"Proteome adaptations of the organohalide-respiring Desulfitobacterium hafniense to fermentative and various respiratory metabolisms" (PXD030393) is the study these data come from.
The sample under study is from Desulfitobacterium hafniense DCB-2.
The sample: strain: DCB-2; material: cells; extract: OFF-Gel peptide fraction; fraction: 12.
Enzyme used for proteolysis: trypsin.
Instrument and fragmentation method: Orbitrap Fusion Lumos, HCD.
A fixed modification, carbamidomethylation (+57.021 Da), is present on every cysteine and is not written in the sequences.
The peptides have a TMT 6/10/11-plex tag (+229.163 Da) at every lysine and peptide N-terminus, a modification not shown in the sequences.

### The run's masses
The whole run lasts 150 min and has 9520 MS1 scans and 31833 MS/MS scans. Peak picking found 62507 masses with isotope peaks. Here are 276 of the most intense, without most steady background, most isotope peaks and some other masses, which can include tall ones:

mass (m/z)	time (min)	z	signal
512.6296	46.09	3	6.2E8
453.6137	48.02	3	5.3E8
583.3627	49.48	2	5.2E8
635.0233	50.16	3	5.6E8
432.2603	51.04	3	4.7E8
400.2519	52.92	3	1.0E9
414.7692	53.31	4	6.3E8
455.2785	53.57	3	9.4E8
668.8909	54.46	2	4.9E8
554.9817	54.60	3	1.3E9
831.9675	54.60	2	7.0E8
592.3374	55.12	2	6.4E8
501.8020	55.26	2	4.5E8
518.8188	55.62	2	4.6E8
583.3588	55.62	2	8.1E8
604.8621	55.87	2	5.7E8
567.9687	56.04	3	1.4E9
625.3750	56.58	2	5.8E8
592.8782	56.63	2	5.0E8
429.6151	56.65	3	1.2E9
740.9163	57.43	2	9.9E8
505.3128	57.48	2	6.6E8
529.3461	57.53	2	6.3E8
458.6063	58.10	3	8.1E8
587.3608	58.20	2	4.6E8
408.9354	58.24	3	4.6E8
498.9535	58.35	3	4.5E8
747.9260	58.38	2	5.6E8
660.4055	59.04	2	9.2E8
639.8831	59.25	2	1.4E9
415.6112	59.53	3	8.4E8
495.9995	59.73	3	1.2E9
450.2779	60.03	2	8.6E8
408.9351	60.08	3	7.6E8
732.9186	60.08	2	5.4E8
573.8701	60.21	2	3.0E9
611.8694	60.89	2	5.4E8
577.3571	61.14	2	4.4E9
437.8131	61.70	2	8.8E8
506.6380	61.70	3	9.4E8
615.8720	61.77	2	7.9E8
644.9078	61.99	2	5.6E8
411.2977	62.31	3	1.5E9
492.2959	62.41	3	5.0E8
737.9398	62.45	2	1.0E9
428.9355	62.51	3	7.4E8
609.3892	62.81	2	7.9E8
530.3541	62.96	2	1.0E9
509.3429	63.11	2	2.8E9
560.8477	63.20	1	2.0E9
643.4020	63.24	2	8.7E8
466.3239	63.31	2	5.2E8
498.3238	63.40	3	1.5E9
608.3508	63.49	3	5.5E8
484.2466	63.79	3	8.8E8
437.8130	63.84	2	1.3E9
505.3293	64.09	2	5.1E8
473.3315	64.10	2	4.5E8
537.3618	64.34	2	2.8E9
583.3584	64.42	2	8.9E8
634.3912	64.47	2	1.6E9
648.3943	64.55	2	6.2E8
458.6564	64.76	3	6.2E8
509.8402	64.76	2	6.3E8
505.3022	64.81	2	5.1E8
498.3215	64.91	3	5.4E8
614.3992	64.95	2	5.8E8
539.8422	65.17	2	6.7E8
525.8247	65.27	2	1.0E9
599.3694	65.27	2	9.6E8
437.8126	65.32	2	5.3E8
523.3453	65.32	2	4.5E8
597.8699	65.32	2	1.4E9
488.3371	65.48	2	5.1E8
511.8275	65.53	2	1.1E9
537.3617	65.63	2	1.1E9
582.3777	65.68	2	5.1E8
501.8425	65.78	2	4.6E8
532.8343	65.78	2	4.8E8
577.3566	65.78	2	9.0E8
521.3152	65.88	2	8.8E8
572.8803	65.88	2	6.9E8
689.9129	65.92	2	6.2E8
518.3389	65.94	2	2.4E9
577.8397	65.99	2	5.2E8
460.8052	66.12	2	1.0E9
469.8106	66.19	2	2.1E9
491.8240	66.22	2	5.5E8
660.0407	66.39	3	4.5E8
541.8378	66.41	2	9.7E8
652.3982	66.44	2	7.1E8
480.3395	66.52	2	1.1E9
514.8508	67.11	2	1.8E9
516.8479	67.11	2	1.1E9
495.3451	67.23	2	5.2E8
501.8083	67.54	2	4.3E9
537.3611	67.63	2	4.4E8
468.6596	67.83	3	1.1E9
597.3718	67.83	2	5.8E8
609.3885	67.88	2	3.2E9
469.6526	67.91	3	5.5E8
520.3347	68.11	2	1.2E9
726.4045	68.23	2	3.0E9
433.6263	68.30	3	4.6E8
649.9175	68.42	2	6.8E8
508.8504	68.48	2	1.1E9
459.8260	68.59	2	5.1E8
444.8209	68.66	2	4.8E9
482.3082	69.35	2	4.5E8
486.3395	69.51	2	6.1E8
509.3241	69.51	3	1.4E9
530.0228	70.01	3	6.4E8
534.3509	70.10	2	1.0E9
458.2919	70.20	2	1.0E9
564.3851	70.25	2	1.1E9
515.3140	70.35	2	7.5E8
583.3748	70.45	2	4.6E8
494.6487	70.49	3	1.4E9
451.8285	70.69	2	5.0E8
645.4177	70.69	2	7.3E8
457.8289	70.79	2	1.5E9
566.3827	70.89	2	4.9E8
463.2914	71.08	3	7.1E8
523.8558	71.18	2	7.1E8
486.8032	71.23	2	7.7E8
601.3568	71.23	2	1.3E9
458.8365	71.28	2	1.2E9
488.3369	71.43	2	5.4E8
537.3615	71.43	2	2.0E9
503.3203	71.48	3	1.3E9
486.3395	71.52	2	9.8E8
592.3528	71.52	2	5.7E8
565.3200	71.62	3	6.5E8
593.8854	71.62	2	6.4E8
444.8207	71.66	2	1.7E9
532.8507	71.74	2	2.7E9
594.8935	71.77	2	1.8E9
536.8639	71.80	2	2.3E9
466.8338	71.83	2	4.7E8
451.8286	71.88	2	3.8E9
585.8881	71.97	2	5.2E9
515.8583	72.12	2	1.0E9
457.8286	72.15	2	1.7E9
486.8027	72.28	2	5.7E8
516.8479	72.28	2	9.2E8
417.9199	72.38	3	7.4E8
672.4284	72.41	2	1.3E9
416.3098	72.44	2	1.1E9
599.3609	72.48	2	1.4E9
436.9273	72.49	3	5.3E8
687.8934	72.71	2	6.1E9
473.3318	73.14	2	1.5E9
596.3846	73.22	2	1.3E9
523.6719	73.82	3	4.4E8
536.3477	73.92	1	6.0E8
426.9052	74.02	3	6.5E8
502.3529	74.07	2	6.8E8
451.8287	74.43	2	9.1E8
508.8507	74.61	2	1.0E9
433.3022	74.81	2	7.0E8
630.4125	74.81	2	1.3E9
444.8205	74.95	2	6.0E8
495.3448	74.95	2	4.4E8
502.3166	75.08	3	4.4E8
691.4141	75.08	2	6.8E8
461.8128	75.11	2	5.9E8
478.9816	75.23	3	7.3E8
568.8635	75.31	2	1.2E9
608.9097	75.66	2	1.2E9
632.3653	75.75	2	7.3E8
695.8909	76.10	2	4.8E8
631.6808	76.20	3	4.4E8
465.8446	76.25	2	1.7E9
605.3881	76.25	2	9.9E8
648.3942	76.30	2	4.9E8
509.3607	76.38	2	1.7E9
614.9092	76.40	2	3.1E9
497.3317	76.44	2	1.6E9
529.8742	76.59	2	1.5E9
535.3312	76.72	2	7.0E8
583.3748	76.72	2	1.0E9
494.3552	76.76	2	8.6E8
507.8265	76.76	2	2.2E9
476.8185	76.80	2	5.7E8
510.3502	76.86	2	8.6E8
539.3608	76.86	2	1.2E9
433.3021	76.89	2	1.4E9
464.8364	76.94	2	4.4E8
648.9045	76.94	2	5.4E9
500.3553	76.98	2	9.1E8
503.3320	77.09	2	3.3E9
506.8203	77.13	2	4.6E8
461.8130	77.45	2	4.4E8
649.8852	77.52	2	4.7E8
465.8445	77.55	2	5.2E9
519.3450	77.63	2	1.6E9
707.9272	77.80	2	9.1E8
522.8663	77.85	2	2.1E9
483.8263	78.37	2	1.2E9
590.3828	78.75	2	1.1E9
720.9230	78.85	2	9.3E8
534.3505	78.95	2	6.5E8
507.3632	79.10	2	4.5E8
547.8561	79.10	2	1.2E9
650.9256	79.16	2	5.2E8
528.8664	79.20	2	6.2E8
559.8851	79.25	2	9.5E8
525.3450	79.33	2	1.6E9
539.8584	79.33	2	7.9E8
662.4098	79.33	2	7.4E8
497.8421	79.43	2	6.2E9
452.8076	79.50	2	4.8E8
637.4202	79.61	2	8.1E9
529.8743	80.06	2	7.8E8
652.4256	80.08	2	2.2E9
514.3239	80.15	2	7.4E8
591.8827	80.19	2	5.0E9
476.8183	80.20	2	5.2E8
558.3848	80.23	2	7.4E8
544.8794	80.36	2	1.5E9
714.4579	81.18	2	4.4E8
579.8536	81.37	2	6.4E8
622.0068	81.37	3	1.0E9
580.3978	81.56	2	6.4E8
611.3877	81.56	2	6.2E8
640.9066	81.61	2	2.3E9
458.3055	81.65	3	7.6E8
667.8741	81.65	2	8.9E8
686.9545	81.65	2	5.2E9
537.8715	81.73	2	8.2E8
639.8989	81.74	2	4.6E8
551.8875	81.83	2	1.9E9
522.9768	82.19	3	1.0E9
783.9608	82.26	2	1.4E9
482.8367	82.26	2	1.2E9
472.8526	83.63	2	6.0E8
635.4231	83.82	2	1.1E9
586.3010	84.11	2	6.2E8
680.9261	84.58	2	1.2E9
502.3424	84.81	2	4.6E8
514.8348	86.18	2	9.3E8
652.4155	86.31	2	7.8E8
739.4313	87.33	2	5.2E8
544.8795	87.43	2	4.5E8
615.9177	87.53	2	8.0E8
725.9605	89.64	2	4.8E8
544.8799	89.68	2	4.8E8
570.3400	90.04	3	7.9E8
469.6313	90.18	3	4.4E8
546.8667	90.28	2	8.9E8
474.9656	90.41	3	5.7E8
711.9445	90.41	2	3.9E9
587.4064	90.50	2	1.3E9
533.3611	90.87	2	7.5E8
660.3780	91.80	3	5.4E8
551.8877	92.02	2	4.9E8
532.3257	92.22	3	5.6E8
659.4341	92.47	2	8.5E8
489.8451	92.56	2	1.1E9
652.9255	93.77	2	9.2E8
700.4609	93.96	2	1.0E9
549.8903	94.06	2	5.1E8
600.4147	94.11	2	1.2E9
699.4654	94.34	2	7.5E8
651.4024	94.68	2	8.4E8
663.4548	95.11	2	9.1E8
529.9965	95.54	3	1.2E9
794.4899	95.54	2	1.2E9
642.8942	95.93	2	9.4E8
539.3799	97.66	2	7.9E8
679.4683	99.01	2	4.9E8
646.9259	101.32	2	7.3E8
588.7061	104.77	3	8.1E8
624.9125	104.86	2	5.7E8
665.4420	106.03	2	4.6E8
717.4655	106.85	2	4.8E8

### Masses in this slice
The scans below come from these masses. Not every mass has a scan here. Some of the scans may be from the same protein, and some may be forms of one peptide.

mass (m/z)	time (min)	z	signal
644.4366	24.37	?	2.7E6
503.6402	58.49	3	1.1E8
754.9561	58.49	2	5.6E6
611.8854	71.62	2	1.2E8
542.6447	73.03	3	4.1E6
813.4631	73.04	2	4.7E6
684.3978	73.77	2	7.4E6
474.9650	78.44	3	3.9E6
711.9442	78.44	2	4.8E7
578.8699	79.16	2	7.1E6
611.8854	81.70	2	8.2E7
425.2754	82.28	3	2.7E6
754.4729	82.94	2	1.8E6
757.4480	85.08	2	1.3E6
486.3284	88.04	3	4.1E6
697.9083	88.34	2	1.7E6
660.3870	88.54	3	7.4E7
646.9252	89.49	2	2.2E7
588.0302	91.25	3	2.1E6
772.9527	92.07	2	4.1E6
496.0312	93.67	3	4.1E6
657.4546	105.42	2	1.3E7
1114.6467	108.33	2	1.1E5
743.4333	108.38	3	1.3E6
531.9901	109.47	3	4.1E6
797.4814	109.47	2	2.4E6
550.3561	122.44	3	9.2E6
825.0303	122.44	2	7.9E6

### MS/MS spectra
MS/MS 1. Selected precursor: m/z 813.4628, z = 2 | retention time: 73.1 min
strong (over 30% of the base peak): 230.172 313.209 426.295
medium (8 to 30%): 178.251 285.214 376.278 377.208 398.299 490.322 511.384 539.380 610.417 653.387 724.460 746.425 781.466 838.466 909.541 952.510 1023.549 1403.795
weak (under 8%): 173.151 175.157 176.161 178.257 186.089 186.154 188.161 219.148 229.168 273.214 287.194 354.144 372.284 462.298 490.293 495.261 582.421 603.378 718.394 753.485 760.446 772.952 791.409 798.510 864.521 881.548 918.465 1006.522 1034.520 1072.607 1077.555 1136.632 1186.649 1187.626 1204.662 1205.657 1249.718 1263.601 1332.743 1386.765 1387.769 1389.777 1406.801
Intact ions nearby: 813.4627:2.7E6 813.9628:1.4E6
ID: M[+15.9949]LLANGQYNK
Match probability: 0.99
Ions assigned: 230.172 tag ion, 376.278 y1, 377.208 b1, 426.295 b2-CH4SO, 462.298 a2, 490.293 b2, 490.322 y2, 539.380 b3-CH4SO, 603.378 b3, 610.417 b4-CH4SO, 653.387 y3, 724.460 b5-CH4SO, 781.466 precursor-CH4SO^2+, 838.466 y5, 909.541 b7-CH4SO, 952.510 y6, 1006.522 y7-NH3, 1023.549 y7, 1072.607 b8-CH4SO, 1136.632 y8, 1186.649 b9-CH4SO, 1249.718 y9

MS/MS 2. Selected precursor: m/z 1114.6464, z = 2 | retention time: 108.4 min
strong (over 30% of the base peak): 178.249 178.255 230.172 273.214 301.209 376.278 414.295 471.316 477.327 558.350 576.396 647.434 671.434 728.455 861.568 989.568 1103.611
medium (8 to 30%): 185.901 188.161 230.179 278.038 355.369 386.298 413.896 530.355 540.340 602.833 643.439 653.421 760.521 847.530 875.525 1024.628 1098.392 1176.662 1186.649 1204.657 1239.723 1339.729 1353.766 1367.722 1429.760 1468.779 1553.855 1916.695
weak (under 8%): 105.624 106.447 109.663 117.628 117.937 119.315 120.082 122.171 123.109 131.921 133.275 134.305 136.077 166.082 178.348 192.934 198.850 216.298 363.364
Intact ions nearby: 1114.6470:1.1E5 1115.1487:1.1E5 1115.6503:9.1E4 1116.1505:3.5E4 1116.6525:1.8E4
ID: ALGSLGFNNTYTLAVTK
Match probability: 0.99
Ions assigned: 120.082 F immonium, 136.077 Y immonium, 230.172 tag ion, 273.214 a1, 301.209 b1, 376.278 y1, 386.298 a2, 414.295 b2, 471.316 b3, 477.327 y2, 530.355 a4, 540.340 b4-H2O, 558.350 b4, 576.396 y3, 643.439 a5, 647.434 y4, 653.421 b5-H2O, 671.434 b5, 728.455 b6, 760.521 y5, 847.530 a7, 861.568 y6, 875.525 b7, 989.568 b8, 1024.628 y7, 1103.611 b9, 1176.662 a10, 1186.649 b10-H2O, 1204.657 b10, 1239.723 y9, 1339.729 a11, 1353.766 y10, 1367.722 b11, 1468.779 b12

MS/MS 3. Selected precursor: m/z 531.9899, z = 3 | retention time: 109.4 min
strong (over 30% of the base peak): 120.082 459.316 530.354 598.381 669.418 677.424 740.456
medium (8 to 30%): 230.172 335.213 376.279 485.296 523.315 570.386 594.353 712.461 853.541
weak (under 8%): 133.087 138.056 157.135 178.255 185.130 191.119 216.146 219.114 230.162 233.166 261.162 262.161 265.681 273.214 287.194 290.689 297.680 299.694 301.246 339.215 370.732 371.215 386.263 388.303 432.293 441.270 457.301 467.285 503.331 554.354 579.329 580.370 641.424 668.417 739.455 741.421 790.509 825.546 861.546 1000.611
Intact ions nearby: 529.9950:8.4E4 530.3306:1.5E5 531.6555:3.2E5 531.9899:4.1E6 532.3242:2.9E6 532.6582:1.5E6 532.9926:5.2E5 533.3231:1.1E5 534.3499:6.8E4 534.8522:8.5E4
ID: GPTLAALFAM[+15.9949]K
Match probability: 0.99
Ions assigned: 120.082 F immonium, 157.135 LA-CO internal, 185.130 LA internal, 191.119 FA-CO internal, 219.114 FA internal, 230.162 y2-CH4SO^2+, 230.172 tag ion, 233.166 LF-CO internal, 261.162 LF internal, 262.161 y2^2+, 265.681 y3-CH4SO^2+, 287.194 b1, 297.680 y3^2+, 339.215 y4-CH4SO^2+, 371.215 y4^2+, 376.279 y1, 457.301 a3, 459.316 y2-CH4SO, 467.285 b3-H2O, 485.296 b3, 523.315 y2, 530.354 y3-CH4SO, 570.386 a4, 580.370 b4-H2O, 594.353 y3, 598.381 b4, 641.424 a5, 669.418 b5, 677.424 y4-CH4SO, 712.461 a6, 740.456 b6, 741.421 y4, 790.509 y5-CH4SO, 825.546 a7, 853.541 b7, 861.546 y6-CH4SO, 1000.611 b8

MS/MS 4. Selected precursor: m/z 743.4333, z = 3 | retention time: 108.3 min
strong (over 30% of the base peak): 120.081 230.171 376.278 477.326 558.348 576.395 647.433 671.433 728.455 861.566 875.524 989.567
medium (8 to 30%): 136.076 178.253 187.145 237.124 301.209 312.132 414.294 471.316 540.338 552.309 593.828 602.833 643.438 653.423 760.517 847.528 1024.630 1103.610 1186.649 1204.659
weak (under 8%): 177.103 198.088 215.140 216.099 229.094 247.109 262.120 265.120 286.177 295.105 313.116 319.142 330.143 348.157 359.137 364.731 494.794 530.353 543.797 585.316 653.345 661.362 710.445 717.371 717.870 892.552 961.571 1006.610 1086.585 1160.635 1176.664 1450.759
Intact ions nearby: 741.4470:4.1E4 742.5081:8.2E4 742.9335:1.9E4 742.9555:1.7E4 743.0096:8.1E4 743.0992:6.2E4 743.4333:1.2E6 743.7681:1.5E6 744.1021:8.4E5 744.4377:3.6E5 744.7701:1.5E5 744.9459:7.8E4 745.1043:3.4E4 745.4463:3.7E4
The same neutral mass as scan 2, at another charge and at about the same time. The peaks in common include that scan's b10, y1, y2, y3, y4, y5, y6 and y7.
ID: ALGSLGFNNTYTLAVTK
Match probability: 0.99
Ions assigned: 120.081 F immonium, 136.076 Y immonium, 187.145 TL-CO internal, 198.088 NT-H2O internal, 215.140 TL internal, 216.099 NT internal, 229.094 NN internal, 230.171 tag ion, 237.124 TY-CO internal, 247.109 TY-H2O internal, 262.120 FN internal, 265.120 TY internal, 286.177 TLA internal, 301.209 b1, 312.132 NNT-H2O internal, 319.142 GFN internal, 330.143 NNT internal, 376.278 y1, 414.294 b2, 471.316 b3, 477.326 y2, 530.353 a4, 540.338 b4-H2O, 558.348 b4, 576.395 y3, 643.438 a5, 647.433 y4, 653.423 b5-H2O, 671.433 b5, 710.445 b6-H2O, 728.455 b6, 760.517 y5, 847.528 a7, 861.566 y6, 875.524 b7, 961.571 a8, 989.567 b8, 1006.610 y7-H2O, 1024.630 y7, 1086.585 b9-NH3, 1103.610 b9, 1176.664 a10, 1186.649 b10-H2O, 1204.659 b10, 1450.759 b12-H2O

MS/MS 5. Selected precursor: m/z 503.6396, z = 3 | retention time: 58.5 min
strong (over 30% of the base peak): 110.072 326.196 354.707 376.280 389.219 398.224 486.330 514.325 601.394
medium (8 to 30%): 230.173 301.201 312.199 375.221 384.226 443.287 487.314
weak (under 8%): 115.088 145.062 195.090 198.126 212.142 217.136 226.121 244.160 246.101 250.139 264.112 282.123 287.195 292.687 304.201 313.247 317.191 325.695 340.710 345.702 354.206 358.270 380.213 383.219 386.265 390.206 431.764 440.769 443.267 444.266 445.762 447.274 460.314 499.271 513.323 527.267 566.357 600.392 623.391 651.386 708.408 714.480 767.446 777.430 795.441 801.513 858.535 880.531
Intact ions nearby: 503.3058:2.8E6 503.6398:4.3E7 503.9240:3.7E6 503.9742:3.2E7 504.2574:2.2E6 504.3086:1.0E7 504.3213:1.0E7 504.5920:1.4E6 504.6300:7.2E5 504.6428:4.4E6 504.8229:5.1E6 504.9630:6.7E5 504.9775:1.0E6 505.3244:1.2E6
ID: GVGAHGSLPQK
Match probability: 0.99
Ions assigned: 110.072 H immonium, 145.062 GS internal, 195.090 HG internal, 198.126 PQ-CO internal, 226.121 PQ internal, 230.173 tag ion, 244.160 y2-NH3^2+, 264.112 HGS-H2O internal, 282.123 HGS internal, 287.195 b1, 292.687 y3-NH3^2+, 301.201 y3^2+, 317.191 b5-H2O^2+, 326.196 b5^2+, 345.702 b6-H2O^2+, 354.707 b6^2+, 358.270 a2, 375.221 y9^3+, 376.280 y1, 386.265 b2, 389.219 b7-H2O^2+, 398.224 b7^2+, 443.287 b3, 445.762 b8-H2O^2+, 486.330 y2-H2O, 487.314 y2-NH3, 514.325 b4, 601.394 y3, 623.391 a5, 651.386 b5, 708.408 b6, 714.480 y4, 767.446 a7, 777.430 b7-H2O, 795.441 b7, 801.513 y5, 858.535 y6

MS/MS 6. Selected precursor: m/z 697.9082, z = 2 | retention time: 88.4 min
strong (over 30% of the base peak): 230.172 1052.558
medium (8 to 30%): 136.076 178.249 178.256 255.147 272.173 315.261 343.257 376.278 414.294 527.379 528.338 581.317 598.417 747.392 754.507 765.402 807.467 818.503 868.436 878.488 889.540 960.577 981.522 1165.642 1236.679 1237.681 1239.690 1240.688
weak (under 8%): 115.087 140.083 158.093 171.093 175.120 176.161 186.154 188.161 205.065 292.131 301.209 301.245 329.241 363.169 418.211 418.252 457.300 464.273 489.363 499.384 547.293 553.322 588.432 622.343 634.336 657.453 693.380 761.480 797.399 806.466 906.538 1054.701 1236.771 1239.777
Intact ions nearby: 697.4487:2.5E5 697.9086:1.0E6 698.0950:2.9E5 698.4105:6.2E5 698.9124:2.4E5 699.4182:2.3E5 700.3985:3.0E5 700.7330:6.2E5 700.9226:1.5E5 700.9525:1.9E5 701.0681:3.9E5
ID: IALAYGAAYPR
Match probability: 0.99
Ions assigned: 136.076 Y immonium, 158.093 y1-NH3, 175.120 y1, 230.172 tag ion, 255.147 y2-NH3, 272.173 y2, 292.131 AYG internal, 315.261 a1, 343.257 b1, 363.169 AYGA internal, 414.294 b2, 418.211 y3-NH3, 499.384 a3, 527.379 b3, 598.417 b4, 634.336 y6, 761.480 b5, 797.399 y7, 818.503 b6, 868.436 y8, 889.540 b7, 960.577 b8, 981.522 y9, 1052.558 y10
Apparently also in the isolation window: VAGAIPPALK [z=2] - 376.278 y1, 457.300 b3, 489.363 y2, 528.338 b4, 657.453 y4, 754.507 y5

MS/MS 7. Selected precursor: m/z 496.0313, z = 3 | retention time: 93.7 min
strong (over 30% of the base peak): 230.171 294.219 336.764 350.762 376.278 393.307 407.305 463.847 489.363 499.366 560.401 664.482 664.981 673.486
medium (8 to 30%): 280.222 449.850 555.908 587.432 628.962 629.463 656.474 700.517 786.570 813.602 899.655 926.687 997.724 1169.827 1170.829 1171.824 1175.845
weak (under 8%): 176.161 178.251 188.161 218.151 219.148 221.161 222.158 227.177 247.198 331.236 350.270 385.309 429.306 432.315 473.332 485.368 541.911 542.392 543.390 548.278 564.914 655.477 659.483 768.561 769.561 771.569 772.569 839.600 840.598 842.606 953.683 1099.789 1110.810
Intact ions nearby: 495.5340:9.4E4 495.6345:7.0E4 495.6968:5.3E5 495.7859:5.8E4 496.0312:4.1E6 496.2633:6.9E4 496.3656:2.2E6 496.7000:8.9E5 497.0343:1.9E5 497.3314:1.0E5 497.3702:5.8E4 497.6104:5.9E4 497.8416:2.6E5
ID: KLLLAIK
Match probability: 0.50
Other candidates: KILLALK, 0.50
The sequence fits with Ile and with Leu.
Ions assigned, taking the likeliest candidate: 227.177 LL internal, 230.171 tag ion, 294.219 b1^2+, 350.762 b2^2+, 376.278 y1, 407.305 b3^2+, 463.847 b4^2+, 489.363 y2, 499.366 b5^2+, 542.392 y3-H2O, 555.908 b6^2+, 560.401 y3, 587.432 b1, 655.477 y4-H2O, 673.486 y4, 700.517 b2, 786.570 y5, 813.602 b3, 899.655 y6, 926.687 b4, 997.724 b5, 1110.810 b6

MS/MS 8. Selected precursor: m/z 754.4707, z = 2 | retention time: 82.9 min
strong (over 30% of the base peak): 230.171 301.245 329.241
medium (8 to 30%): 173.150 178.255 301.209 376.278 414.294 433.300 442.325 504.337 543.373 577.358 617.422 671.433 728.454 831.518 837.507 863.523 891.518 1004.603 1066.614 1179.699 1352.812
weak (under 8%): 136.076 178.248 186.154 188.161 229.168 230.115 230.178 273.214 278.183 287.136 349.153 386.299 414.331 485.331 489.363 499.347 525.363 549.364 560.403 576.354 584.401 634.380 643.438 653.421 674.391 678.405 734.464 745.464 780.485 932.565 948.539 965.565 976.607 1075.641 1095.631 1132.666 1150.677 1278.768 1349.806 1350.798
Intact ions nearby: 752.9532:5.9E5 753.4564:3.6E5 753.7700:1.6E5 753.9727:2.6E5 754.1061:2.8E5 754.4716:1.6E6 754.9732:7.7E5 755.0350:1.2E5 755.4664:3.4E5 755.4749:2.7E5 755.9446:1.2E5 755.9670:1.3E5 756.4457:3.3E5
ID: VITQGYIAGK
Match probability: 0.99
Ions assigned: 136.076 Y immonium, 230.115 TQ internal, 230.171 tag ion, 287.136 TQG internal, 301.245 a1, 329.241 b1, 349.153 QGY internal, 376.278 y1, 414.331 a2, 433.300 y2, 442.325 b2, 504.337 y3, 525.363 b3-H2O, 543.373 b3, 617.422 y4, 643.438 a4, 653.421 b4-H2O, 671.433 b4, 728.454 b5, 745.464 precursor-H2O^2+, 780.485 y5, 837.507 y6, 863.523 a6, 891.518 b6, 948.539 y7-NH3, 965.565 y7, 976.607 a7, 1004.603 b7, 1066.614 y8, 1075.641 b8, 1132.666 b9, 1179.699 y9

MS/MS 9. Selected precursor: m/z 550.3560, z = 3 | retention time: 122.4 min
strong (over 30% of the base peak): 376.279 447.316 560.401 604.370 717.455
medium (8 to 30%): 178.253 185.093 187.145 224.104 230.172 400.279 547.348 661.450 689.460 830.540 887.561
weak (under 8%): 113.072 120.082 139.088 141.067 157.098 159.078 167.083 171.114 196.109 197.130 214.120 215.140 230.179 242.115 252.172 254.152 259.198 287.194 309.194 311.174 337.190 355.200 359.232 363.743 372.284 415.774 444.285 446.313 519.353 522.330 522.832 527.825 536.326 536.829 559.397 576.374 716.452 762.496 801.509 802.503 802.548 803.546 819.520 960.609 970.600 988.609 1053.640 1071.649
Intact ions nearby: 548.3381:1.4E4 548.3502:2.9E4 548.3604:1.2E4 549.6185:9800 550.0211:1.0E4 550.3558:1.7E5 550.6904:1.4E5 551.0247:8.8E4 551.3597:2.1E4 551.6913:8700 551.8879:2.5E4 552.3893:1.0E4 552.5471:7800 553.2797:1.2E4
ID: GLFGLLGTTLAK
Match probability: 0.99
Ions assigned: 120.082 F immonium, 141.067 GT-H2O internal, 159.078 GT internal, 171.114 GL internal, 187.145 TL-CO internal, 197.130 TL-H2O internal, 215.140 TL internal, 230.172 tag ion, 259.198 a1, 287.194 b1, 372.284 a2, 376.279 y1, 400.279 b2, 447.316 y2, 519.353 a3, 547.348 b3, 560.401 y3, 576.374 a4, 604.370 b4, 661.450 y4, 689.460 a5, 717.455 b5, 762.496 y5, 801.509 y6-H2O, 802.548 a6, 803.546 a6 isotope, 819.520 y6, 830.540 b6, 887.561 b7, 960.609 a8, 970.600 b8-H2O, 988.609 b8, 1071.649 b9-H2O

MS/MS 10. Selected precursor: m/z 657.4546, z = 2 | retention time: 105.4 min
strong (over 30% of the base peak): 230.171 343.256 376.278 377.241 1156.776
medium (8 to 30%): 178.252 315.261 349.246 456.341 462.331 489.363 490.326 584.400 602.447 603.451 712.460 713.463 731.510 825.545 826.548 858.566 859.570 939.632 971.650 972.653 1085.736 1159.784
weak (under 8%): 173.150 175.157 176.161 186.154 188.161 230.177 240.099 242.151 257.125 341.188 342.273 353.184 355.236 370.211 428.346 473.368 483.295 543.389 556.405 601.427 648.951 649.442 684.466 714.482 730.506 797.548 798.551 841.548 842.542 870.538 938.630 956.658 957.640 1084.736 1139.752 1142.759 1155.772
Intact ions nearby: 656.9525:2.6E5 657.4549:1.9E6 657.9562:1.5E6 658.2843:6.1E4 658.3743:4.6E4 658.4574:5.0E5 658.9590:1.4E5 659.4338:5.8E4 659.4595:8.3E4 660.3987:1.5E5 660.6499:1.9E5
ID: LIQQLLK
Match probability: 0.99
Ions assigned: 230.171 tag ion, 315.261 a1, 343.256 b1, 355.236 QLL internal, 370.211 IQQ internal, 376.278 y1, 428.346 a2, 456.341 b2, 483.295 IQQL internal, 489.363 y2, 556.405 a3, 584.400 b3, 602.447 y3, 684.466 a4, 712.460 b4, 730.506 y4, 797.548 a5, 825.545 b5, 858.566 y5, 938.630 b6, 971.650 y6

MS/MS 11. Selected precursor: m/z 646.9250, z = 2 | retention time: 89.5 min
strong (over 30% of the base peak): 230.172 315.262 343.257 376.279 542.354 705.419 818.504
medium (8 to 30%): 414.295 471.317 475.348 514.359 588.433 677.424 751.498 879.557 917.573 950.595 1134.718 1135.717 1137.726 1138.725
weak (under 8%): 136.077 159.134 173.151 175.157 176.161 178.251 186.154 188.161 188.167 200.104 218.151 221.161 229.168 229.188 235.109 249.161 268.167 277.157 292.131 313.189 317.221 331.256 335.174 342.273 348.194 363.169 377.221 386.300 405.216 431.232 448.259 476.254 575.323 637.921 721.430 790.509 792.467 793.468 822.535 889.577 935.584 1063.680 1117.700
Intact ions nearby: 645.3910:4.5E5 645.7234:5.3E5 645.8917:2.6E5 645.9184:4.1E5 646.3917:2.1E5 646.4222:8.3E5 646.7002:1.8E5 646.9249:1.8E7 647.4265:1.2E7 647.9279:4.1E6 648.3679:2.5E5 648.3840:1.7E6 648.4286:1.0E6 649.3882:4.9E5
ID: IAGAYLVK
Match probability: 0.99
Ions assigned: 136.077 Y immonium, 200.104 AGA internal, 230.172 tag ion, 235.109 AY internal, 249.161 YL-CO internal, 277.157 YL internal, 292.131 GAY internal, 315.262 a1, 343.257 b1, 348.194 AYL internal, 363.169 AGAY internal, 376.279 y1, 386.300 a2, 405.216 GAYL internal, 414.295 b2, 471.317 b3, 475.348 y2, 514.359 a4, 542.354 b4, 588.433 y3, 637.921 precursor-H2O^2+, 677.424 a5, 705.419 b5, 751.498 y4, 790.509 a6, 818.504 b6, 822.535 y5, 879.557 y6, 889.577 a7, 917.573 b7, 950.595 y7

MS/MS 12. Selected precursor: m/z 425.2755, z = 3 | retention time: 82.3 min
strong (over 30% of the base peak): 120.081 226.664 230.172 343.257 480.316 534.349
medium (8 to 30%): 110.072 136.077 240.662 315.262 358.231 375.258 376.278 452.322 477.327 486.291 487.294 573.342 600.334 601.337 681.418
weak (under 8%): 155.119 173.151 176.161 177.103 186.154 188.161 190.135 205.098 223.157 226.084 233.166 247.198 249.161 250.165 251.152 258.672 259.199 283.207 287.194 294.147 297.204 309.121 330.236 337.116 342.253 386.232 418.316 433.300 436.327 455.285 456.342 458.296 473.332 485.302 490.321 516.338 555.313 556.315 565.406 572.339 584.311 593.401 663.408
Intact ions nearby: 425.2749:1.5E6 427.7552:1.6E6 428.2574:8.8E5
ID: LHLFGTK
Match probability: 0.98
Ions assigned: 110.072 H immonium, 120.081 F immonium, 177.103 FG-CO internal, 205.098 FG internal, 223.157 HL-CO internal, 230.172 tag ion, 240.662 b2^2+, 251.152 HL internal, 258.672 y3-H2O^2+, 297.204 b3^2+, 315.262 a1, 343.257 b1, 376.278 y1, 452.322 a2, 477.327 y2, 480.316 b2, 516.338 y3-H2O, 534.349 y3, 565.406 a3, 593.401 b3, 663.408 y4-H2O, 681.418 y4

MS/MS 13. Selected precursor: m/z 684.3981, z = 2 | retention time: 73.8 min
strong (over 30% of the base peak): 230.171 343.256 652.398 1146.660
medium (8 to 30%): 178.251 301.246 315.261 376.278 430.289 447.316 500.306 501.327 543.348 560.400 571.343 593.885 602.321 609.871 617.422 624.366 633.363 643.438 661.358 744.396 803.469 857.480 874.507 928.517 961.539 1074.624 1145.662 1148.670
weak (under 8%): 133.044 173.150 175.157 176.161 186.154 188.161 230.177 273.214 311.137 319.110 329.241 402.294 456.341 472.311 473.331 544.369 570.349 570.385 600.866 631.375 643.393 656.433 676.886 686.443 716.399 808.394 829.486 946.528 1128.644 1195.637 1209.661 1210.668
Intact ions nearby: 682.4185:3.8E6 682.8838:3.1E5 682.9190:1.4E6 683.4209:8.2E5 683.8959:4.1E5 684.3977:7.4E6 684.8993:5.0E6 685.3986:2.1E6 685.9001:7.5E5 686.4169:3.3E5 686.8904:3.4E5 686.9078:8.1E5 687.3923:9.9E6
ID: LSACM[+15.9949]IAK
Match probability: 0.90
Other candidates: ISACM[+15.9949]IAK, 0.05
The sequence fits with Ile and with Leu.
Ions assigned, taking the likeliest candidate: 133.044 C(cam) immonium, 230.171 tag ion, 315.261 a1, 319.110 SAC internal, 343.256 b1, 376.278 y1, 402.294 a2, 430.289 b2, 447.316 y2, 473.331 a3, 501.327 b3, 560.400 y3, 633.363 a4, 643.438 y4-CH4SO, 652.398 precursor-CH4SO^2+, 661.358 b4, 744.396 b5-CH4SO, 803.469 y5-CH4SO, 808.394 b5, 857.480 b6-CH4SO, 874.507 y6-CH4SO, 928.517 b7-CH4SO, 961.539 y7-CH4SO

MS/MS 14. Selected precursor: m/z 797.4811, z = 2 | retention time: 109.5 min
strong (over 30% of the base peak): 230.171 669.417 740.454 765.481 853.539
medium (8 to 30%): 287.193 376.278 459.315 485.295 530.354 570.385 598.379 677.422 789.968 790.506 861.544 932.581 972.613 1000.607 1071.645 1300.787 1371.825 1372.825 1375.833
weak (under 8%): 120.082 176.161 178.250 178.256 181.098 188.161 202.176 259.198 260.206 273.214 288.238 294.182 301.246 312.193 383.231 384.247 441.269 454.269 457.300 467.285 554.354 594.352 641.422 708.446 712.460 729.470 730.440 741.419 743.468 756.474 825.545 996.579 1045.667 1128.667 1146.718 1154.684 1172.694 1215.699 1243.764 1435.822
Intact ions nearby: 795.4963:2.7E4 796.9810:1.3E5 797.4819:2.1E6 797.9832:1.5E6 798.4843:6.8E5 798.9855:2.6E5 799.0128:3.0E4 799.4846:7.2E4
The same neutral mass as scan 3, at another charge and at about the same time. Recurring here: scan 3's b4, b5, b6, b7, b8, y1, y3 and y4.
ID: GPTLAALFAM[+15.9949]K
Match probability: 0.99
Ions assigned: 120.082 F immonium, 230.171 tag ion, 259.198 a1, 287.193 b1, 294.182 PTL-H2O internal, 312.193 PTL internal, 376.278 y1, 383.231 PTLA internal, 384.247 b2, 454.269 PTLAA internal, 457.300 a3, 459.315 y2-CH4SO, 467.285 b3-H2O, 485.295 b3, 530.354 y3-CH4SO, 570.385 a4, 594.352 y3, 598.379 b4, 641.422 a5, 669.417 b5, 677.422 y4-CH4SO, 712.460 a6, 740.454 b6, 741.419 y4, 765.481 precursor-CH4SO^2+, 790.506 y5-CH4SO, 825.545 a7, 853.539 b7, 861.544 y6-CH4SO, 932.581 y7-CH4SO, 972.613 a8, 996.579 y7, 1000.607 b8, 1045.667 y8-CH4SO, 1071.645 b9, 1146.718 y9-CH4SO, 1154.684 b10-CH4SO, 1243.764 y10-CH4SO

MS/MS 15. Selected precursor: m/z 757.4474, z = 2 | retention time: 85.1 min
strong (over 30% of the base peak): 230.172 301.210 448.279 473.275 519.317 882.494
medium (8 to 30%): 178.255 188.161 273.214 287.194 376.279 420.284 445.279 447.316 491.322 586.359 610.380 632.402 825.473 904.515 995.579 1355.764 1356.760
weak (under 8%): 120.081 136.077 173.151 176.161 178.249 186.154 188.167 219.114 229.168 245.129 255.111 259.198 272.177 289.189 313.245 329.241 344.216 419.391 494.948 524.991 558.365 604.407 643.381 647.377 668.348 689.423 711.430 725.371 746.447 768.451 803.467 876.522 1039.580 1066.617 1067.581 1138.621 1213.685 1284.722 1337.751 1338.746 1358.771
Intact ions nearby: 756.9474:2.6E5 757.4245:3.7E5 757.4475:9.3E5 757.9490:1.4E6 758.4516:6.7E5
ID: AFAIGGGTYAK
Match probability: 0.99
Ions assigned: 120.081 F immonium, 136.077 Y immonium, 219.114 FA internal, 230.172 tag ion, 273.214 a1, 301.210 b1, 376.279 y1, 420.284 a2, 447.316 y2, 448.279 b2, 491.322 a3, 519.317 b3, 604.407 a4, 610.380 y3, 632.402 b4, 689.423 b5, 711.430 y4, 746.447 b6, 768.451 y5, 803.467 b7, 825.473 y6, 876.522 a8, 882.494 y7, 904.515 b8, 995.579 y8, 1039.580 a9, 1066.617 y9, 1067.581 b9, 1138.621 b10, 1213.685 y10

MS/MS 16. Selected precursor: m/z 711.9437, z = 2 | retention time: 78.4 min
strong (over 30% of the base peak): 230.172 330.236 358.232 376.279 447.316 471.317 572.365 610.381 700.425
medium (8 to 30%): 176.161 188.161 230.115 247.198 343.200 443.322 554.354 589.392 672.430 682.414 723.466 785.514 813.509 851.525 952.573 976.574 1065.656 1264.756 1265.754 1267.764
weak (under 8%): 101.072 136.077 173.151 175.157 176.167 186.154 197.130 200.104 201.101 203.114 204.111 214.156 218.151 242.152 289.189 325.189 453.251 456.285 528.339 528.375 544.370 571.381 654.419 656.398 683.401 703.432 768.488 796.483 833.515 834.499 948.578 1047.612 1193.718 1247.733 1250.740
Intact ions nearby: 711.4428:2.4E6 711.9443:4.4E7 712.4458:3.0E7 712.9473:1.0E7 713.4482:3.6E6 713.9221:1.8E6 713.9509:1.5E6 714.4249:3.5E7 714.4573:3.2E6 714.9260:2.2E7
ID: QITQIYAK
Match probability: 0.99
Ions assigned: 101.072 Q immonium, 136.077 Y immonium, 214.156 QI-CO internal, 230.115 TQ internal, 230.172 tag ion, 242.152 QI internal, 325.189 ITQ-H2O internal, 330.236 a1, 343.200 ITQ internal, 358.232 b1, 376.279 y1, 443.322 a2, 447.316 y2, 456.285 ITQI internal, 471.317 b2, 544.370 a3, 554.354 b3-H2O, 572.365 b3, 610.381 y3, 672.430 a4, 682.414 b4-H2O, 683.401 b4-NH3, 700.425 b4, 703.432 precursor-NH3^2+, 723.466 y4, 785.514 a5, 796.483 b5-NH3, 813.509 b5, 834.499 y5-NH3, 851.525 y5, 948.578 a6, 952.573 y6, 976.574 b6, 1047.612 b7, 1065.656 y7

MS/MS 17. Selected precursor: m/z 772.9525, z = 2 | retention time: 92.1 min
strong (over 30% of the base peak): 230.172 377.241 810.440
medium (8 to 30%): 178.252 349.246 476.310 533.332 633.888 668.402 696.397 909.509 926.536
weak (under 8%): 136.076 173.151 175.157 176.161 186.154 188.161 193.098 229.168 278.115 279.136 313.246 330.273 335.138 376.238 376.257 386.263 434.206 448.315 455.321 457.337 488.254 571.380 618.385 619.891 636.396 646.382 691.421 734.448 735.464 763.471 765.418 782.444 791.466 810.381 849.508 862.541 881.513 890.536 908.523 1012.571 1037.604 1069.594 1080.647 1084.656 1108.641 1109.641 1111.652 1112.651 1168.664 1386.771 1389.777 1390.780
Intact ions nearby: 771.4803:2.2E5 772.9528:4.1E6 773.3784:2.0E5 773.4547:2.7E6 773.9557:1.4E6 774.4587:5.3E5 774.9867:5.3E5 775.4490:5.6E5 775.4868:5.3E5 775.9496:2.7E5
ID: FVGYNVKPY
Match probability: 0.99
Ions assigned: 136.076 Y immonium, 230.172 tag ion, 279.136 y2, 335.138 GYN internal, 349.246 a1, 377.241 b1, 434.206 VGYN internal, 448.315 a2, 476.310 b2, 533.332 b3, 571.380 NVK internal, 618.385 y3-H2O, 633.888 b7^2+, 636.396 y3, 668.402 a4, 696.397 b4, 734.448 YNVK internal, 735.464 y4, 782.444 a5, 810.440 b5, 849.508 y5, 881.513 a6, 909.509 b6, 1012.571 y6, 1069.594 y7, 1168.664 y8

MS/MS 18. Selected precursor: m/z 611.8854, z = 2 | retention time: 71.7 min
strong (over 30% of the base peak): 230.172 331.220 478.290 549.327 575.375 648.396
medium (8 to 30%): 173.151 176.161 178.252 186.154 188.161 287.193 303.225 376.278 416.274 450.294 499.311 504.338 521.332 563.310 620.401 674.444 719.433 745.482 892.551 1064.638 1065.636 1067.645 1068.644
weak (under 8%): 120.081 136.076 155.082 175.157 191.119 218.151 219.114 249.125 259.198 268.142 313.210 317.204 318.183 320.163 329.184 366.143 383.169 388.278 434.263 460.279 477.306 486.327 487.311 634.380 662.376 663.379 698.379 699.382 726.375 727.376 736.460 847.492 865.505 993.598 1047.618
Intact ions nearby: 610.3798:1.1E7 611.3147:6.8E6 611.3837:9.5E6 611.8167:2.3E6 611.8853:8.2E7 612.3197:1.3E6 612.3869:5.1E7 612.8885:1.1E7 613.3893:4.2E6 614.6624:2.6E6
ID: TFAVAQK
Match probability: 0.99
Ions assigned: 120.081 F immonium, 191.119 FA-CO internal, 219.114 FA internal, 230.172 tag ion, 303.225 a1, 318.183 FAV internal, 331.220 b1, 376.278 y1, 450.294 a2, 460.279 b2-H2O, 478.290 b2, 486.327 y2-H2O, 487.311 y2-NH3, 504.338 y2, 521.332 a3, 549.327 b3, 575.375 y3, 620.401 a4, 648.396 b4, 674.444 y4, 719.433 b5, 745.482 y5, 847.492 b6, 892.551 y6

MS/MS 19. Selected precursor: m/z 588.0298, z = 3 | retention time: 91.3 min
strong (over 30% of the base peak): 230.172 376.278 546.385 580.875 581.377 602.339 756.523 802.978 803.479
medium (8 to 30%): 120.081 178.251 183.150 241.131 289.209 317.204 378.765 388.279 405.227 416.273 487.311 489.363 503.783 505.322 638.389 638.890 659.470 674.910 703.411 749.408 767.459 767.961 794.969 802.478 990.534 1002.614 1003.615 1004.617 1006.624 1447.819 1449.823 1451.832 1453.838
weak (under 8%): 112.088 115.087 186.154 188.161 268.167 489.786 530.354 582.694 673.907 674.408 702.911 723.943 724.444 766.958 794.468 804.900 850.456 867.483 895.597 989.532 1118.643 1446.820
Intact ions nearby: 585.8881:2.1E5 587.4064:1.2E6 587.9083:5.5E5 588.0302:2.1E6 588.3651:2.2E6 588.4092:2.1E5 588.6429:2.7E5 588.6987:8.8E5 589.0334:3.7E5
ID: SVAN[+0.9840]FTRPLGIK
Match probability: 0.99
Ions assigned: 112.088 R-NH3 immonium, 120.081 F immonium, 230.172 tag ion, 268.167 PLG internal, 289.209 a1, 317.204 b1, 376.278 y1, 378.765 y5^2+, 388.279 a2, 405.227 FTR internal, 416.273 b2, 487.311 b3, 489.363 y2, 503.783 b7^2+, 546.385 y3, 580.875 y8^2+, 581.377 y8^2+ isotope, 602.339 b4, 638.389 y9^2+, 638.890 y9^2+ isotope, 659.470 y4, 673.907 y10^2+, 674.408 y10^2+ isotope, 674.910 y10^2+ 2nd isotope, 749.408 b5, 756.523 y5, 850.456 b6, 895.597 y6-NH3, 989.532 b7-NH3, 990.534 b7-NH3 isotope

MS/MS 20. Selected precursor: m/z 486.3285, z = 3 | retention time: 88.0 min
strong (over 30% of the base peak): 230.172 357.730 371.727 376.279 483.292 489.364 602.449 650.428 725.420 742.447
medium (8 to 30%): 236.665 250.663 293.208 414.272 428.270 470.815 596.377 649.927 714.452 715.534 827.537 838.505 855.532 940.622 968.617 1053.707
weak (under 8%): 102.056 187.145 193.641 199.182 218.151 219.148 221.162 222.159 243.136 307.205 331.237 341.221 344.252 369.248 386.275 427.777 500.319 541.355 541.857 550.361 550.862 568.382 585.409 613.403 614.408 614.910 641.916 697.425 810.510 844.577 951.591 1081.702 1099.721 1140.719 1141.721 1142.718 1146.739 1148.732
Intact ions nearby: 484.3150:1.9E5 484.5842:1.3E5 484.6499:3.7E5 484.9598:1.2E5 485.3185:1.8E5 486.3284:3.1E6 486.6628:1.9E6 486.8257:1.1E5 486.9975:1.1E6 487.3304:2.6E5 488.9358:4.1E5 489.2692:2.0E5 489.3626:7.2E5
ID: RNLELLLK
Match probability: 0.99
Ions assigned: 102.056 E immonium, 193.641 b1^2+, 230.172 tag ion, 243.136 LE internal, 250.663 b2^2+, 307.205 b3^2+, 371.727 b4^2+, 376.279 y1, 386.275 b1, 428.270 b5^2+, 483.292 b2-NH3, 489.364 y2, 500.319 b2, 541.355 b7^2+, 541.857 b7^2+ isotope, 585.409 a3, 596.377 b3-NH3, 602.449 y3, 613.403 b3, 714.452 a4, 715.534 y4, 725.420 b4-NH3, 742.447 b4, 827.537 a5, 838.505 b5-NH3, 844.577 y5, 855.532 b5, 940.622 a6, 951.591 b6-NH3, 968.617 b6, 1053.707 a7, 1081.702 b7

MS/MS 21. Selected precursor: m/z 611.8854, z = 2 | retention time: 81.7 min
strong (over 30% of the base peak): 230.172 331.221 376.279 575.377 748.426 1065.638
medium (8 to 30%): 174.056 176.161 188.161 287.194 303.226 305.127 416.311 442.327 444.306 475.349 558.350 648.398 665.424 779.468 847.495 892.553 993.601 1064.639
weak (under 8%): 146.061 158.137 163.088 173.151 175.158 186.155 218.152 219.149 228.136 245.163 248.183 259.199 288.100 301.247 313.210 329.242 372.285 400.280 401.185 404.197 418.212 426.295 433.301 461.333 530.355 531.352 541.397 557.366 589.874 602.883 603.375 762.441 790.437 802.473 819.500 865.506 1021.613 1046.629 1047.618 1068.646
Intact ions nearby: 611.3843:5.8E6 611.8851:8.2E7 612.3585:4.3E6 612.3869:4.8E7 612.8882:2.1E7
ID: TFAVAQK
Match probability: 0.45
Ions assigned: 230.172 tag ion, 303.226 a1, 331.221 b1, 376.279 y1, 557.366 y3-H2O, 558.350 y3-NH3, 575.377 y3, 602.883 precursor-H2O^2+, 603.375 precursor-NH3^2+, 648.398 b4, 819.500 a6, 847.495 b6, 892.553 y6

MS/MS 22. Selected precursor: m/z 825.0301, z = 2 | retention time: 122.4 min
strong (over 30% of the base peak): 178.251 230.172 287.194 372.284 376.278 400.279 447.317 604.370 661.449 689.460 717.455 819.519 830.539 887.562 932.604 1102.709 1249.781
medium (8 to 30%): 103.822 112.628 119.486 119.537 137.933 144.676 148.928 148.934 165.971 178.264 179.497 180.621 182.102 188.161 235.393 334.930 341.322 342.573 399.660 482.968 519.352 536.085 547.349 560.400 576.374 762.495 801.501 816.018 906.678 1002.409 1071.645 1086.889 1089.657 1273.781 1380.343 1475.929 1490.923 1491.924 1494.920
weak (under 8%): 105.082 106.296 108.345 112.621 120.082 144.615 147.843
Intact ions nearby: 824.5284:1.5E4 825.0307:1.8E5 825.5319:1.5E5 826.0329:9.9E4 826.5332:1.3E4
The same neutral mass as scan 9, in a different charge state and at about the same time. The peaks in common include scan 9's b6, b7, y1, y2, y3, y4, y5 and y6.
ID: GLFGLLGTTLAK
Match probability: 0.99
Ions assigned: 120.082 F immonium, 230.172 tag ion, 287.194 b1, 372.284 a2, 376.278 y1, 400.279 b2, 447.317 y2, 519.352 a3, 547.349 b3, 560.400 y3, 576.374 a4, 604.370 b4, 661.449 y4, 689.460 a5, 717.455 b5, 762.495 y5, 801.501 y6-H2O, 816.018 precursor-H2O^2+, 819.519 y6, 830.539 b6, 887.562 b7, 932.604 y7, 1071.645 b9-H2O, 1089.657 b9, 1102.709 y9, 1249.781 y10, 1273.781 b11

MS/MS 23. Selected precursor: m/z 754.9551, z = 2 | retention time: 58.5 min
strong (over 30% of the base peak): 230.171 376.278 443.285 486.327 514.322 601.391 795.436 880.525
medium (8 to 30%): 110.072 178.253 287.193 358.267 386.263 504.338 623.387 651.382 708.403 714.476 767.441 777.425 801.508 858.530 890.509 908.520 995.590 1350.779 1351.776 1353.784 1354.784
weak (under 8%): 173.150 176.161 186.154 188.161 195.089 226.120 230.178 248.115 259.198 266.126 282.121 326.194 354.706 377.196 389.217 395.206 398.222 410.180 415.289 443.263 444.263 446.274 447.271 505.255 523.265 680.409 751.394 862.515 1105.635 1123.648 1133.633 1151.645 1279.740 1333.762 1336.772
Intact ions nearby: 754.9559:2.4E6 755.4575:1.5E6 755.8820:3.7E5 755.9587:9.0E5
Same neutral mass as scan 5, at another charge and at about the same time. Shared peaks include that scan's b6^2+, b7, b7^2+, y1, y3, y4, y5 and y6.
ID: GVGAHGSLPQK
Match probability: 0.99
Ions assigned: 110.072 H immonium, 195.089 HG internal, 226.120 PQ internal, 230.171 tag ion, 259.198 a1, 266.126 GAH internal, 282.121 HGS internal, 287.193 b1, 326.194 b5^2+, 354.706 b6^2+, 358.267 a2, 376.278 y1, 386.263 b2, 389.217 b7-H2O^2+, 395.206 HGSL internal, 398.222 b7^2+, 415.289 a3, 443.285 b3, 486.327 y2-H2O, 504.338 y2, 514.322 b4, 601.391 y3, 623.387 a5, 651.382 b5, 680.409 a6, 708.403 b6, 714.476 y4, 767.441 a7, 777.425 b7-H2O, 795.436 b7, 801.508 y5, 858.530 y6, 880.525 a8, 890.509 b8-H2O, 908.520 b8, 995.590 y7, 1105.635 y9-H2O, 1123.648 y9, 1133.633 b10

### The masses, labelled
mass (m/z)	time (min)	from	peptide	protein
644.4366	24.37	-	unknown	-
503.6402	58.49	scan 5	GVGAHGSLPQK	Dipeptidase (B8FX75)
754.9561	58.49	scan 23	GVGAHGSLPQK	Dipeptidase (B8FX75)
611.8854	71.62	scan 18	TFAVAQK	Glycosyl transferase family 2 (B8FTV3)
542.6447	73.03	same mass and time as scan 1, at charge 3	M[+15.9949]LLANGQYNK	Glycosyl transferase family 2 (B8FTV3)
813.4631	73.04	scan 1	M[+15.9949]LLANGQYNK	Glycosyl transferase family 2 (B8FTV3)
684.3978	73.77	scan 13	LSACM[+15.9949]IAK	Glycosyl transferase family 2 (B8FTV3)
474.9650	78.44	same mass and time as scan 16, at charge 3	QITQIYAK	Glycosyl transferase family 2 (B8FTV3)
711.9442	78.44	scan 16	QITQIYAK	Glycosyl transferase family 2 (B8FTV3)
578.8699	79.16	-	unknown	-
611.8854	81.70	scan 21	TFAVAQK (only a guess)	Glycosyl transferase family 2 (B8FTV3), if the peptide is right
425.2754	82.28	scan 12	LHLFGTK	Glycosyl transferase family 2 (B8FTV3)
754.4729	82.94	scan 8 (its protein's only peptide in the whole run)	VITQGYIAGK	Fumarate reductase/succinate dehydrogenase flavoprotein domain protein (B8FYT4) (rests on one peptide)
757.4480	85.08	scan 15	AFAIGGGTYAK	Dipeptidase (B8FX75)
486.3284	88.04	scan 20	RNLELLLK	Glycosyl transferase family 2 (B8FTV3)
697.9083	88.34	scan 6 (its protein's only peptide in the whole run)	IALAYGAAYPR	menH (rests on one peptide)
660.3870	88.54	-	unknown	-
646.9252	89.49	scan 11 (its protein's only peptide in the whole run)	IAGAYLVK	dTDP-4-dehydrorhamnose 3,5-epimerase (B8FTT7) (rests on one peptide)
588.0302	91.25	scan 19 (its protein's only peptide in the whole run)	SVAN[+0.9840]FTRPLGIK	Oxidoreductase FAD/NAD(P)-binding domain protein (B8FQ59) (rests on one peptide)
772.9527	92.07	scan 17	FVGYNVKPY	Glycosyl transferase family 2 (B8FTV3)
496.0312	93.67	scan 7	KLLLAIK (I or L uncertain)	Glycosyl transferase family 2 (B8FTV3)
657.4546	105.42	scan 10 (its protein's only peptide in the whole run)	LIQQLLK	Methyl-accepting chemotaxis sensory transducer with Cache sensor (B8FQ35) (rests on one peptide)
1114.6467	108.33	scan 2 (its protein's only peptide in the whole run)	ALGSLGFNNTYTLAVTK	Substrate-binding region of ABC-type glycine betaine transport system (B8FXA7) (rests on one peptide)
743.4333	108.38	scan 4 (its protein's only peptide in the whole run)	ALGSLGFNNTYTLAVTK	Substrate-binding region of ABC-type glycine betaine transport system (B8FXA7) (rests on one peptide)
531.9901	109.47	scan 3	GPTLAALFAM[+15.9949]K	Dipeptidase (B8FX75)
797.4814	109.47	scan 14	GPTLAALFAM[+15.9949]K	Dipeptidase (B8FX75)
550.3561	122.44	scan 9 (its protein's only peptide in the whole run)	GLFGLLGTTLAK	khpB (rests on one peptide)
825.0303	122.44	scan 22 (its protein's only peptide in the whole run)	GLFGLLGTTLAK	khpB (rests on one peptide)

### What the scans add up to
- Scans 1, 7, 12, 13, 16, 17, 18 and 20: 8 peptides of Glycosyl transferase family 2 (Dhaf_4188, B8FTV3). These scans cover residues 3-10, 185-192, 234-242, 359-365, 425-441, 510-516 and 569-576 of its 644 residues. Scan 21 may belong here too.
- Scans 3, 5, 14, 15 and 23: 3 peptides of Dipeptidase (Dhaf_2770, B8FX75). These scans cover residues 121-131, 265-275 and 409-419 of its 467 residues.